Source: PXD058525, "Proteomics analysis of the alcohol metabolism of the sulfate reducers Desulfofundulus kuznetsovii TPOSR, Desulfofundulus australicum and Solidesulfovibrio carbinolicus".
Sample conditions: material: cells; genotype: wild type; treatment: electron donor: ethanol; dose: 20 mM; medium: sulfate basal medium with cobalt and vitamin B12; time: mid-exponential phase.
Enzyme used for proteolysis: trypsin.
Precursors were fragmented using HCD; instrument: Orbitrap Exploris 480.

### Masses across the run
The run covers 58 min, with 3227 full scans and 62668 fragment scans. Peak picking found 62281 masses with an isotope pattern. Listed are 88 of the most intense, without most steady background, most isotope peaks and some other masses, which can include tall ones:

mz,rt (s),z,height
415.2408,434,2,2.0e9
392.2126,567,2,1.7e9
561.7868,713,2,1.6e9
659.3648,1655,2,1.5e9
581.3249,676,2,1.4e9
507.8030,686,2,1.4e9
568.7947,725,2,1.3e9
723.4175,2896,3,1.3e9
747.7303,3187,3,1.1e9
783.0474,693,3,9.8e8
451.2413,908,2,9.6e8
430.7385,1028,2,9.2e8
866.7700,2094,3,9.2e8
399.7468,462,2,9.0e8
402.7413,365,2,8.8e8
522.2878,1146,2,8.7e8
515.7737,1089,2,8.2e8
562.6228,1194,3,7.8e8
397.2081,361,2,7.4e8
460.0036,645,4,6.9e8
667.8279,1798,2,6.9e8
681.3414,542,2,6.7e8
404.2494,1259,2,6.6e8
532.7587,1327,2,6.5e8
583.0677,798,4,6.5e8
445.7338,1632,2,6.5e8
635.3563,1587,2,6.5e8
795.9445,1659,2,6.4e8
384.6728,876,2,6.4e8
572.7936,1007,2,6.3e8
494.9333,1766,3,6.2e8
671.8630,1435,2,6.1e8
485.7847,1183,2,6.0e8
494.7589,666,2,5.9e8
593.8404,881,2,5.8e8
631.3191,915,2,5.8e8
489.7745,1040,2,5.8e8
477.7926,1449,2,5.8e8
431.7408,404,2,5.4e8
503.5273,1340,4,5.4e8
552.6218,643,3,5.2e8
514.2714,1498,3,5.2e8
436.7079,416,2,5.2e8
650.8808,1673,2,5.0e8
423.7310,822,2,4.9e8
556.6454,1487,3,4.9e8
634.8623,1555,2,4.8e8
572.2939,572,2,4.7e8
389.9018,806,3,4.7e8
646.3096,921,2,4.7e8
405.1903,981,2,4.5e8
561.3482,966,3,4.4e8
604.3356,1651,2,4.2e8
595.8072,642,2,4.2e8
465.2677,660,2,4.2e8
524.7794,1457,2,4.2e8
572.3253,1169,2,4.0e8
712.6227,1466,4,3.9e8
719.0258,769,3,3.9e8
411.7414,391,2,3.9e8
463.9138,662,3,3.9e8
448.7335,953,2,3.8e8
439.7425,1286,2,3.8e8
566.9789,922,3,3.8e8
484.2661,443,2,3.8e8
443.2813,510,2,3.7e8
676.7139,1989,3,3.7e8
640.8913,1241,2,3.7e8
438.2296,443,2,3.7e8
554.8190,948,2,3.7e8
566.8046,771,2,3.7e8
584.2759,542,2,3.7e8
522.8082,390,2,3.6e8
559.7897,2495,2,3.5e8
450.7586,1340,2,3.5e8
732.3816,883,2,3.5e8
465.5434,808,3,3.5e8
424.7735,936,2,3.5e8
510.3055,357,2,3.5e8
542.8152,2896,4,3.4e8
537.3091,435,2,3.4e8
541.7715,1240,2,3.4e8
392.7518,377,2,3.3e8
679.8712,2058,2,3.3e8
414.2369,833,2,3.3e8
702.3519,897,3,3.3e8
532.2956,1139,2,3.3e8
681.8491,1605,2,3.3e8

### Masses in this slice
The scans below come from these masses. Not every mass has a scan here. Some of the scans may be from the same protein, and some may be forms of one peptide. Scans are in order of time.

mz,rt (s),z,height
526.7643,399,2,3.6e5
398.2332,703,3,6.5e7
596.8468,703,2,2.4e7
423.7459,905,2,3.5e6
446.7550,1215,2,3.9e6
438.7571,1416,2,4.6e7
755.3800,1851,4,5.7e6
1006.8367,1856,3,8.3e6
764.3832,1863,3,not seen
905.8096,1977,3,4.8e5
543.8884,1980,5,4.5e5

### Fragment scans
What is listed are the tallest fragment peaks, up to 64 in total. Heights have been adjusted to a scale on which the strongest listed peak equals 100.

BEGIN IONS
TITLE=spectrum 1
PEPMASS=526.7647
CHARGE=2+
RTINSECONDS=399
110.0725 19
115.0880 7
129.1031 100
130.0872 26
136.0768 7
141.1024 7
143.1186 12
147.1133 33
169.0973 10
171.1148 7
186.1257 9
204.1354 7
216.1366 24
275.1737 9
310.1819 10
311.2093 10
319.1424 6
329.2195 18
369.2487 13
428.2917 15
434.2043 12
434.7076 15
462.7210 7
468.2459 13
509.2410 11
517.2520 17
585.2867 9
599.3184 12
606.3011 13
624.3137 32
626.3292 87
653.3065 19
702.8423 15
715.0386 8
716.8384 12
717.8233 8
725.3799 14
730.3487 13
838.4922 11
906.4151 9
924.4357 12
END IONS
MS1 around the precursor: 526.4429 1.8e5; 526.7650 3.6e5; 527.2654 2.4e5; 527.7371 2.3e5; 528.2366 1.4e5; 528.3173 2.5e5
What each peak is: -
Proposed peptide: unknown

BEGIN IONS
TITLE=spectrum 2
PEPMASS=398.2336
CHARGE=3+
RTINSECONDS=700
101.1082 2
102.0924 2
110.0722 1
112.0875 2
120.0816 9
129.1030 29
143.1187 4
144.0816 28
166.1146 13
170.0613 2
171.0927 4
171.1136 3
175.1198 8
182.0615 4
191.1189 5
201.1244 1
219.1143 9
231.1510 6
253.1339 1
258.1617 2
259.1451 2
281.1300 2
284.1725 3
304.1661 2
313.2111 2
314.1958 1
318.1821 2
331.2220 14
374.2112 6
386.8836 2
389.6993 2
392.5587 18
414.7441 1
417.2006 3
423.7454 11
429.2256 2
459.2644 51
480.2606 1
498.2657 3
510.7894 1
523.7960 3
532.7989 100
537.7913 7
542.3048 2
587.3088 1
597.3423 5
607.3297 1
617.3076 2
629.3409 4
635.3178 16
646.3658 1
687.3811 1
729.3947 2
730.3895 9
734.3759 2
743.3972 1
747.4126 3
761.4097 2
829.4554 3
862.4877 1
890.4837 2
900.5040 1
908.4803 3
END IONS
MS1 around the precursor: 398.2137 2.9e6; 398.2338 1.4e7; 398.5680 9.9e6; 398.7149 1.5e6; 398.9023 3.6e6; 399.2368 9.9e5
What each peak is: y(1) +R = 175.1198; y(2) +R = 331.2220; y(2)²⁺ = 166.1146; y(5) +SID = 646.3658; y(6) +T = 747.4126; y(6)²⁺ = 374.2112; y(7)²⁺ +V = 423.7454; y(8)²⁺ +A = 459.2644; y(9)²⁺ +F = 532.7989; y(2)-H2O = 313.2111; y(2)-NH3 = 314.1958; y(3)-NH3 = 429.2256; y(4)-NH3 = 542.3048; y(5)-NH3 = 629.3409; y(6)-NH3 = 730.3895; y(7)-NH3 = 829.4554; y(7)-H2O²⁺ = 414.7441; y(9)-H2O²⁺ = 523.7960; b(2)-H2O = 258.1617; b(2)-NH3 = 259.1451; a(1) = 101.1082; prec-NH3³⁺ = 392.5587; int. AV-CO = 143.1187; int. AV = 171.1136; int. FA-CO = 191.1189; int. VT = 201.1244; int. FA = 219.1143; int. FAV = 318.1821; int. TSID = 417.2006; immonium R-NH3 = 112.0875; immonium F = 120.0816
Proposed peptide: KFAVTSIDRR
Reliability: high

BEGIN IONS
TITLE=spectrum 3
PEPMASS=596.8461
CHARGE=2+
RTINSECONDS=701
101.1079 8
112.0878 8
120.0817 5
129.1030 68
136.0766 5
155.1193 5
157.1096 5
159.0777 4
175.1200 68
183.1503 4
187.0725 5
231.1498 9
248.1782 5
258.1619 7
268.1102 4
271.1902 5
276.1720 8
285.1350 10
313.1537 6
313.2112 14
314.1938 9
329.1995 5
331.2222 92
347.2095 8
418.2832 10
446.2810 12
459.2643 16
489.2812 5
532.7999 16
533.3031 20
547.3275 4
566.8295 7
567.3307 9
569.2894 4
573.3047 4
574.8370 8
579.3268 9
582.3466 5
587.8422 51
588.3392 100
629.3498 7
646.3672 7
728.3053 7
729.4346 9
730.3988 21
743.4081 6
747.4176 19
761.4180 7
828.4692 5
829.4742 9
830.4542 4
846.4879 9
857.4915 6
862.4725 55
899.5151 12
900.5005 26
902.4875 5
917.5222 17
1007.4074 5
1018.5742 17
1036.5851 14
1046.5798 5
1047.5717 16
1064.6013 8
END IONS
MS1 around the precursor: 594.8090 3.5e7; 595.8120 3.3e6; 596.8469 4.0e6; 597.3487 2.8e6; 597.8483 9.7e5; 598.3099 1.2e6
The same neutral mass as scan 2, in a different charge state and at about the same time. Recurring here: scan 2's y(1), y(2), y(5), y(6), y(8)²⁺ and y(9)²⁺.
What each peak is: y(1) +R = 175.1200; y(2) +R = 331.2222; y(5) +SID = 646.3672; y(6) +T = 747.4176; y(7) +V = 846.4879; y(8) +A = 917.5222; y(8)²⁺ = 459.2643; y(9) +F = 1064.6013; y(9)²⁺ = 532.7999; b(2) +KF = 276.1720; b(3) +A = 347.2095; b(4) +V = 446.2810; b(5) +T = 547.3275; b(8) +SID = 862.4725; b(9) +R = 1018.5742; y(1)-H2O = 157.1096; y(2)-H2O = 313.2112; y(2)-NH3 = 314.1938; y(7)-H2O = 828.4692; y(8)-H2O = 899.5151; y(8)-NH3 = 900.5005; y(9)-H2O = 1046.5798; y(9)-NH3 = 1047.5717; b(2)-H2O = 258.1619; b(3)-H2O = 329.1995; b(7)-H2O = 729.4346; a(1) = 101.1079; a(2) = 248.1782; a(4) = 418.2832; prec-H2O²⁺ = 587.8422; prec-NH3²⁺ = 588.3392; immonium R-NH3 = 112.0878; immonium F = 120.0817; y(9)²⁺ M+1 = 533.3031
Proposed peptide: KFAVTSIDRR
Reliability: high

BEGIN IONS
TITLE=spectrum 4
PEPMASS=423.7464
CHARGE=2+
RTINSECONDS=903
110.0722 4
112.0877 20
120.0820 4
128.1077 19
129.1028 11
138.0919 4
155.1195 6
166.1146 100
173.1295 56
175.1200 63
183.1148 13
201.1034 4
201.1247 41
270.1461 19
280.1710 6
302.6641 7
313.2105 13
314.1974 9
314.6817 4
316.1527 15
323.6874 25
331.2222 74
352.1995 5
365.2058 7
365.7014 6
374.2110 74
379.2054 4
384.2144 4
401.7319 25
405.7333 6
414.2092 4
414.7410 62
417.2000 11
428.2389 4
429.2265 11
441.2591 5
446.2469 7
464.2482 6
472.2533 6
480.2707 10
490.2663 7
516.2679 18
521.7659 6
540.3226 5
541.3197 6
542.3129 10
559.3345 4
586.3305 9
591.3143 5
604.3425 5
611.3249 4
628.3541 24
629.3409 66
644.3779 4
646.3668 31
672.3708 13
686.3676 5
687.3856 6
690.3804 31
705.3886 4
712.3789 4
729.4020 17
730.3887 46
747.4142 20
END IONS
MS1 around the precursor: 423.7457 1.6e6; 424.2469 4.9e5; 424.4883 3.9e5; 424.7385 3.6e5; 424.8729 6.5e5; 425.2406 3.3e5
Against scan 3, the neutral mass is about 346.20 Da lighter. The peaks in common include that scan's y(1), y(2), y(5) and y(6). Moved by the same mass: that scan's b(5) to 201.1247 (b(2) here), b(8) to 516.2679 (b(5) here), b(9) to 672.3708 (b(6) here).
What each peak is: y(1) +R = 175.1200; y(2) +R = 331.2222; y(3) +D = 446.2469; y(4) +I = 559.3345; y(4)²⁺ = 280.1710; y(5) +S = 646.3668; y(5)²⁺ = 323.6874; y(6) +T = 747.4142; y(6)²⁺ = 374.2110; b(2) +VT = 201.1247; b(5) +SID = 516.2679; b(6) +R = 672.3708; y(2)-H2O = 313.2105; y(2)-NH3 = 314.1974; y(3)-H2O = 428.2389; y(3)-NH3 = 429.2265; y(4)-H2O = 541.3197; y(4)-NH3 = 542.3129; y(5)-H2O = 628.3541; y(5)-NH3 = 629.3409; y(5)-H2O²⁺ = 314.6817; y(6)-H2O = 729.4020; y(6)-NH3 = 730.3887; y(6)-H2O²⁺ = 365.2058; y(6)-NH3²⁺ = 365.7014; b(2)-H2O = 183.1148; b(3)-H2O = 270.1461; a(2) = 173.1295; a(6) = 644.3779; prec-H2O²⁺ = 414.7410; int. SID = 316.1527; int. TSID = 417.2000; int. SIDR = 472.2533; immonium R-NH3 = 112.0877
Proposed peptide: VTSIDRR
Reliability: high

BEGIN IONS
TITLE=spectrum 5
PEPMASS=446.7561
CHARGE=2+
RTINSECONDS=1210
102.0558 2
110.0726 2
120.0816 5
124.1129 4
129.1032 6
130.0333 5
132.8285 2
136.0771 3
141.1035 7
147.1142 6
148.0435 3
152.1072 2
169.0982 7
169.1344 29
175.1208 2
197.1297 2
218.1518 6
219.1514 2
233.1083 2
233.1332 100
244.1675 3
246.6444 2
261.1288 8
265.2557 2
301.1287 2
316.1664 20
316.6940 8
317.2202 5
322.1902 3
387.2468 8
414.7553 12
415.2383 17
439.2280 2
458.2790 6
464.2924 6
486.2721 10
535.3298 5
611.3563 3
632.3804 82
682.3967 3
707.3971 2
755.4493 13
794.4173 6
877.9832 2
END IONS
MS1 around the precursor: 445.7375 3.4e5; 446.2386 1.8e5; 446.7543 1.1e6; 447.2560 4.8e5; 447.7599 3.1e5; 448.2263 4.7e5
What each peak is: y(1) +K = 147.1142; y(2) +A = 218.1518; y(3) +V = 317.2202; y(4) +F = 464.2924; y(5) +A = 535.3298; y(6) +P = 632.3804; y(6)²⁺ = 316.6940; b(2) +M[Oxidation]I = 261.1288; y(1)-H2O = 129.1032; b(2)-CH4SO = 197.1297; b(6)-CH4SO = 611.3563; b(7)-CH4SO = 682.3967; a(2) = 233.1332; prec-CH4SO²⁺ = 414.7553; int. PA-CO = 141.1035; int. PA = 169.0982; int. PAF = 316.1664; int. PAFV = 415.2383; int. PAFVA = 486.2721; immonium F = 120.0816
Proposed peptide: M[Oxidation]IPAFVAK
Reliability: high

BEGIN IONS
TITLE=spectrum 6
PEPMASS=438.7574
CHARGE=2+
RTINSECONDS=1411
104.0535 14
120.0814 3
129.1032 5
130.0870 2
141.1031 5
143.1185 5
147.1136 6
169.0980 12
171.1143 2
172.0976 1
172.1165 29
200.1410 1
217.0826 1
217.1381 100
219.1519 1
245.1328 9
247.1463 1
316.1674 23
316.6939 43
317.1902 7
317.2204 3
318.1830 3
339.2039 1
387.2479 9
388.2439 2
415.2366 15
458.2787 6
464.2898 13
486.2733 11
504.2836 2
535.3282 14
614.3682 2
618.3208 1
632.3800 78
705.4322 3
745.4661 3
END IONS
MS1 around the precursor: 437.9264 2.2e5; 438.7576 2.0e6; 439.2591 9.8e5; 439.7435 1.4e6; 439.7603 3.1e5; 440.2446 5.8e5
Compared with scan 5, the neutral mass is about 16.00 Da lighter. Shared peaks include scan 5's y(1), y(3), y(4), y(5), y(6) and y(6)²⁺. Shifted by that mass: that scan's b(2) to 245.1328.
What each peak is: y(1) +K = 147.1136; y(3) +VA = 317.2204; y(4) +F = 464.2898; y(5) +A = 535.3282; y(6) +P = 632.3800; y(6)²⁺ = 316.6939; y(7) +I = 745.4661; b(2) +MI = 245.1328; y(1)-H2O = 129.1032; y(1)-NH3 = 130.0870; y(2)-H2O = 200.1410; a(2) = 217.1381; int. PA-CO = 141.1031; int. VA-CO = 143.1185; int. PA = 169.0980; int. VA = 171.1143; int. FV-CO = 219.1519; int. FV = 247.1463; int. PAF = 316.1674; int. AFV = 318.1830; int. PAFV = 415.2366; int. PAFVA = 486.2733; immonium M = 104.0535; immonium F = 120.0814
Proposed peptide: MIPAFVAK
Reliability: high

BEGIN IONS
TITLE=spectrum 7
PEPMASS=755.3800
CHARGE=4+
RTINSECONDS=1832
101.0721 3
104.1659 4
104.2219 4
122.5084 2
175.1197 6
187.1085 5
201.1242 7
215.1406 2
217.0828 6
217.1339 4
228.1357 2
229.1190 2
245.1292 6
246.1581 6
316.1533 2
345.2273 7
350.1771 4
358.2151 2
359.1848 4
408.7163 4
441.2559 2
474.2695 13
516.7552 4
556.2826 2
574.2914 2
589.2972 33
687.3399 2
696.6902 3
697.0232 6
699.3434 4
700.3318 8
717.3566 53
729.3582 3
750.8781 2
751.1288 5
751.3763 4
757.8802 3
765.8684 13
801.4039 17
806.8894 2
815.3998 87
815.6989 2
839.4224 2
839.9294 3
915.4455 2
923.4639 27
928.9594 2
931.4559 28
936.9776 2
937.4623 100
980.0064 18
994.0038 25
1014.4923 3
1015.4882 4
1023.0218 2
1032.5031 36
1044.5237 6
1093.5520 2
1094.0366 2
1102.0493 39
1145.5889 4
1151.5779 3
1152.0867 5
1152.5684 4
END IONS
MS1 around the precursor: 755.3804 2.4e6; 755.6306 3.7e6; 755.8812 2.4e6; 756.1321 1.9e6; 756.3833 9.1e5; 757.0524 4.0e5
What each peak is: y(1) +R = 175.1197; y(2) +A = 246.1581; y(3) +V = 345.2273; y(4) +E = 474.2695; y(5) +D = 589.2972; y(6) +Q = 717.3566; y(6)²⁺ = 359.1848; y(7)²⁺ +V = 408.7163; y(8) +D = 931.4559; y(9) +T = 1032.5031; y(9)²⁺ = 516.7552; y(10) +I = 1145.5889; b(2) +DI = 229.1190; b(14)²⁺ = 765.8684; b(15)²⁺ +V = 815.3998; b(17)²⁺ +PF = 937.4623; b(18)²⁺ +I = 994.0038; b(19)²⁺ +T = 1044.5237; b(19)³⁺ = 696.6902; b(20)²⁺ +D = 1102.0493; b(21)²⁺ +V = 1151.5779; y(6)-H2O = 699.3434; y(6)-NH3 = 700.3318; y(6)-H2O²⁺ = 350.1771; y(9)-H2O = 1014.4923; b(15)-NH3²⁺ = 806.8894; b(17)-NH3²⁺ = 928.9594; a(2) = 201.1242; prec-H2O⁴⁺ = 750.8781; prec-NH3⁴⁺ = 751.1288; int. IT = 215.1406; int. TD = 217.0828; int. PF-CO = 217.1339; int. VQ = 228.1357; int. PF = 245.1292; int. TDV = 316.1533; int. PFI = 358.2151; int. PFITD = 574.2914; immonium Q = 101.0721; b(19)³⁺ M+1 = 697.0232; prec-NH3⁴⁺ M+1 = 751.3763; b(21)²⁺ M+1 = 1152.0867
Proposed peptide: DIASANRETERETGVPFITDVQDEVAR
Reliability: high

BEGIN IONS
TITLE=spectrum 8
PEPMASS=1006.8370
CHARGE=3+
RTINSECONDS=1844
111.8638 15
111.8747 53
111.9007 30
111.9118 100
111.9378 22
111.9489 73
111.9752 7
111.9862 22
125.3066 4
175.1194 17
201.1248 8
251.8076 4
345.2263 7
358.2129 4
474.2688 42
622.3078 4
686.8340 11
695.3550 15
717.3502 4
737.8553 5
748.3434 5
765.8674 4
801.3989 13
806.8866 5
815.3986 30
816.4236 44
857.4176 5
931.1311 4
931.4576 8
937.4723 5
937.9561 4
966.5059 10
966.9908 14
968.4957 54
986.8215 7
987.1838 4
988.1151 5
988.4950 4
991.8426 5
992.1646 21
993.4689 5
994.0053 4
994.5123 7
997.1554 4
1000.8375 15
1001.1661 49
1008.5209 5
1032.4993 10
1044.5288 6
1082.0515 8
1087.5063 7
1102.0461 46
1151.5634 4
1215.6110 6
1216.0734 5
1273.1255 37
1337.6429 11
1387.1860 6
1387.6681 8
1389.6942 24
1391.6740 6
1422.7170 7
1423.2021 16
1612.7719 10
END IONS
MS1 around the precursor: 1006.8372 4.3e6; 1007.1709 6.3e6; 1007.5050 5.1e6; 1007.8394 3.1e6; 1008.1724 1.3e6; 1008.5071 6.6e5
The same neutral mass as scan 7, at another charge and at about the same time. The peaks in common include scan 7's b(20)²⁺, b(21)²⁺, y(1), y(3), y(4), y(6), y(8) and y(9).
What each peak is: y(1) +R = 175.1194; y(3) +VA = 345.2263; y(4) +E = 474.2688; y(6) +QD = 717.3502; y(7) +V = 816.4236; y(8) +D = 931.4576; y(9) +T = 1032.4993; y(12) +PFI = 1389.6942; y(12)²⁺ = 695.3550; y(17)²⁺ = 966.5059; y(26)³⁺ = 968.4957; b(8) = 857.4176; b(10) +TE = 1087.5063; b(11)²⁺ +R = 622.3078; b(12)²⁺ +E = 686.8340; b(14)²⁺ +TG = 765.8674; b(15)²⁺ +V = 815.3986; b(17)²⁺ +PF = 937.4723; b(18)²⁺ +I = 994.0053; b(19)²⁺ +T = 1044.5288; b(20)²⁺ +D = 1102.0461; b(21)²⁺ +V = 1151.5634; b(22)²⁺ +Q = 1215.6110; b(23)²⁺ +D = 1273.1255; b(24)²⁺ +E = 1337.6429; b(25)²⁺ +V = 1387.1860; b(26)²⁺ +A = 1422.7170; b(15)-NH3 = 1612.7719; b(15)-NH3²⁺ = 806.8866; a(2) = 201.1248; prec-H2O³⁺ = 1000.8375; prec-NH3³⁺ = 1001.1661; int. PFI = 358.2129; b(18)²⁺ M+1 = 994.5123
Proposed peptide: DIASANRETERETGVPFITDVQDEVAR
Reliability: high

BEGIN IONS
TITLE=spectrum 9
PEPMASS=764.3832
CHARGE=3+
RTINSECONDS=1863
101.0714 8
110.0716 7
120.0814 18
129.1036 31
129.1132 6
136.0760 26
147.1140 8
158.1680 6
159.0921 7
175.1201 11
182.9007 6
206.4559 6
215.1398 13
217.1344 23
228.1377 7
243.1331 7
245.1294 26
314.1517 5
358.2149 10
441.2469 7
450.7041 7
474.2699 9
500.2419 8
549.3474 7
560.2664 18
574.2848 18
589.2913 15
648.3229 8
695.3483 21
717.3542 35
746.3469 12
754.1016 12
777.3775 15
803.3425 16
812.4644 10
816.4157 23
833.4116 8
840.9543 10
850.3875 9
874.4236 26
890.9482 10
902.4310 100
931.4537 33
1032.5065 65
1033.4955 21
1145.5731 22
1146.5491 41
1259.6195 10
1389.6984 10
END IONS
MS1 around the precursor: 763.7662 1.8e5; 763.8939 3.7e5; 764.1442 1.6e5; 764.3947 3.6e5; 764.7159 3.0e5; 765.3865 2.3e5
Against scan 8, the neutral mass is about 727.36 Da lighter. Recurring here: scan 8's y(1), y(4), y(6), y(7), y(8), y(9), y(12) and y(12)²⁺.
What each peak is: y(1) +R = 175.1201; y(4) +EVA = 474.2699; y(5) +D = 589.2913; y(6) +Q = 717.3542; y(7) +V = 816.4157; y(8) +D = 931.4537; y(9) +T = 1032.5065; y(10) +I = 1145.5731; y(12) +PF = 1389.6984; y(12)²⁺ = 695.3483; b(7) = 803.3425; b(8) +V = 902.4310; b(9)²⁺ +P = 500.2419; b(10) +F = 1146.5491; b(11) +I = 1259.6195; a(8) = 874.4236; int. IT = 215.1398; int. PF-CO = 217.1344; int. PF = 245.1294; int. PFI = 358.2149; int. PFITD = 574.2848; immonium Q = 101.0714; immonium F = 120.0814; immonium R = 129.1132
Proposed peptide: ETERETGVPFITDVQDEVAR
Reliability: high

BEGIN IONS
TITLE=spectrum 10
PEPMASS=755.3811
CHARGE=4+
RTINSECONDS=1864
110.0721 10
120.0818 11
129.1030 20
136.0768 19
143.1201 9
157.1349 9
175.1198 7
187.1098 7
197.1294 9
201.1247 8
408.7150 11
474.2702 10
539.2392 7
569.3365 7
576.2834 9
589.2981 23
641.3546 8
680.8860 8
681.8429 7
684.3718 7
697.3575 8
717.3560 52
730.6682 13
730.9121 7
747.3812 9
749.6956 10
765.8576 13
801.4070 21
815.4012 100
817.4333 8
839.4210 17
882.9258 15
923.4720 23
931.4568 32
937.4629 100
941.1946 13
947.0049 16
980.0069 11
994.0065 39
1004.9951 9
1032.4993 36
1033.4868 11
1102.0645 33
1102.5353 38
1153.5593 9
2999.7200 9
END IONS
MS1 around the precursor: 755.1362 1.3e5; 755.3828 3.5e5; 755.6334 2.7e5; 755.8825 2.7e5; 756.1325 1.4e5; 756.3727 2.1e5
Same precursor as scan 7. Shared peaks include scan 7's b(18)²⁺, y(1), y(4), y(5), y(6), y(7)²⁺, y(8) and y(9).
What each peak is: y(1) +R = 175.1198; y(4) +EVA = 474.2702; y(5) +D = 589.2981; y(6) +Q = 717.3560; y(7)²⁺ +V = 408.7150; y(8) +D = 931.4568; y(9) +T = 1032.4993; b(14)²⁺ = 765.8576; b(15)²⁺ +V = 815.4012; b(16)³⁺ +P = 576.2834; b(17)²⁺ +F = 937.4629; b(18)²⁺ +I = 994.0065; a(2) = 201.1247; int. VP = 197.1294; immonium F = 120.0818
Proposed peptide: DIASANRETERETGVPFITDVQDEVAR
Reliability: fairly high

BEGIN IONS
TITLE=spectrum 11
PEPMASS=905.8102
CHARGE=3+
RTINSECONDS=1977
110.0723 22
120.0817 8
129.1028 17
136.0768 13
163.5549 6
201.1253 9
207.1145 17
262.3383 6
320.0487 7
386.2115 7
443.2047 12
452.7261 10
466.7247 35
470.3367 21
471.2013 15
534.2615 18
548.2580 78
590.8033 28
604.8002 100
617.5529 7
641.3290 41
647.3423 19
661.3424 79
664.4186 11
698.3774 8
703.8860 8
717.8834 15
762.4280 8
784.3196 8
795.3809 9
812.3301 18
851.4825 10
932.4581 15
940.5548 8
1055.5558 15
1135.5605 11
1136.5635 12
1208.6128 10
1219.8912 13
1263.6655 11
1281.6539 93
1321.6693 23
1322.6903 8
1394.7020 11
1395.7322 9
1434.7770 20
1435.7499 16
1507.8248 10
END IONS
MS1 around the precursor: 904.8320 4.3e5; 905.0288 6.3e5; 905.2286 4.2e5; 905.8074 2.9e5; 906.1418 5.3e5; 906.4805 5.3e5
What each peak is: y(4) = 470.3367; y(6) +GH = 664.4186; y(9) +DFE = 1055.5558; y(11) +PE = 1281.6539; y(11)²⁺ = 641.3290; y(13) +LL = 1507.8248; b(4) = 471.2013; b(7) +PNL = 795.3809; b(8)²⁺ +H = 466.7247; b(9)²⁺ +Y = 548.2580; b(10)²⁺ +L = 604.8002; b(11) +L = 1321.6693; b(11)²⁺ = 661.3424; b(12)²⁺ +L = 717.8834; y(1)-H2O = 129.1028; a(4) = 443.2047; immonium H = 110.0723; immonium F = 120.0817; immonium Y = 136.0768
Proposed peptide: FEGHPNLHYLLLPEDFEGHPLIK
Reliability: fairly high

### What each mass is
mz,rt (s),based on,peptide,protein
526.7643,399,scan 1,unassigned,-
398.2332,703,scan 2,KFAVTSIDRR,FMN-binding glutamate synthase family protein (A0A4P6HPT4)
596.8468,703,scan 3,KFAVTSIDRR,FMN-binding glutamate synthase family protein (A0A4P6HPT4)
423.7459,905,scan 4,VTSIDRR,FMN-binding glutamate synthase family protein (A0A4P6HPT4)
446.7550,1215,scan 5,M[Oxidation]IPAFVAK,NADH:ubiquinone oxidoreductase 30kDa subunit domain-containing protein (A0A4P6HN41)
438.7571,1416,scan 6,MIPAFVAK,NADH:ubiquinone oxidoreductase 30kDa subunit domain-containing protein (A0A4P6HN41)
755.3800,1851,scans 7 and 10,DIASANRETERETGVPFITDVQDEVAR,FMN-binding glutamate synthase family protein (A0A4P6HPT4)
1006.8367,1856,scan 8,DIASANRETERETGVPFITDVQDEVAR,FMN-binding glutamate synthase family protein (A0A4P6HPT4)
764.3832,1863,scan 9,ETERETGVPFITDVQDEVAR,FMN-binding glutamate synthase family protein (A0A4P6HPT4)
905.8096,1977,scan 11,FEGHPNLHYLLLPEDFEGHPLIK,NADH:ubiquinone oxidoreductase 30kDa subunit domain-containing protein (A0A4P6HN41)
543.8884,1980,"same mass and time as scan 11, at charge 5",FEGHPNLHYLLLPEDFEGHPLIK,NADH:ubiquinone oxidoreductase 30kDa subunit domain-containing protein (A0A4P6HN41)

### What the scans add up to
- Scans 2, 3, 4, 7, 8, 9 and 10: 4 peptides of FMN-binding glutamate synthase family protein (C3Y92_08075, A0A4P6HPT4, Solidesulfovibrio carbinolicus). These scans cover residues 503-539 of its 544 residues.
- Scans 5, 6 and 11: 2 peptides of NADH:ubiquinone oxidoreductase 30kDa subunit domain-containing protein (C3Y92_12735, A0A4P6HN41, Solidesulfovibrio carbinolicus). These scans cover residues 1-8 and 114-136 of its 182 residues.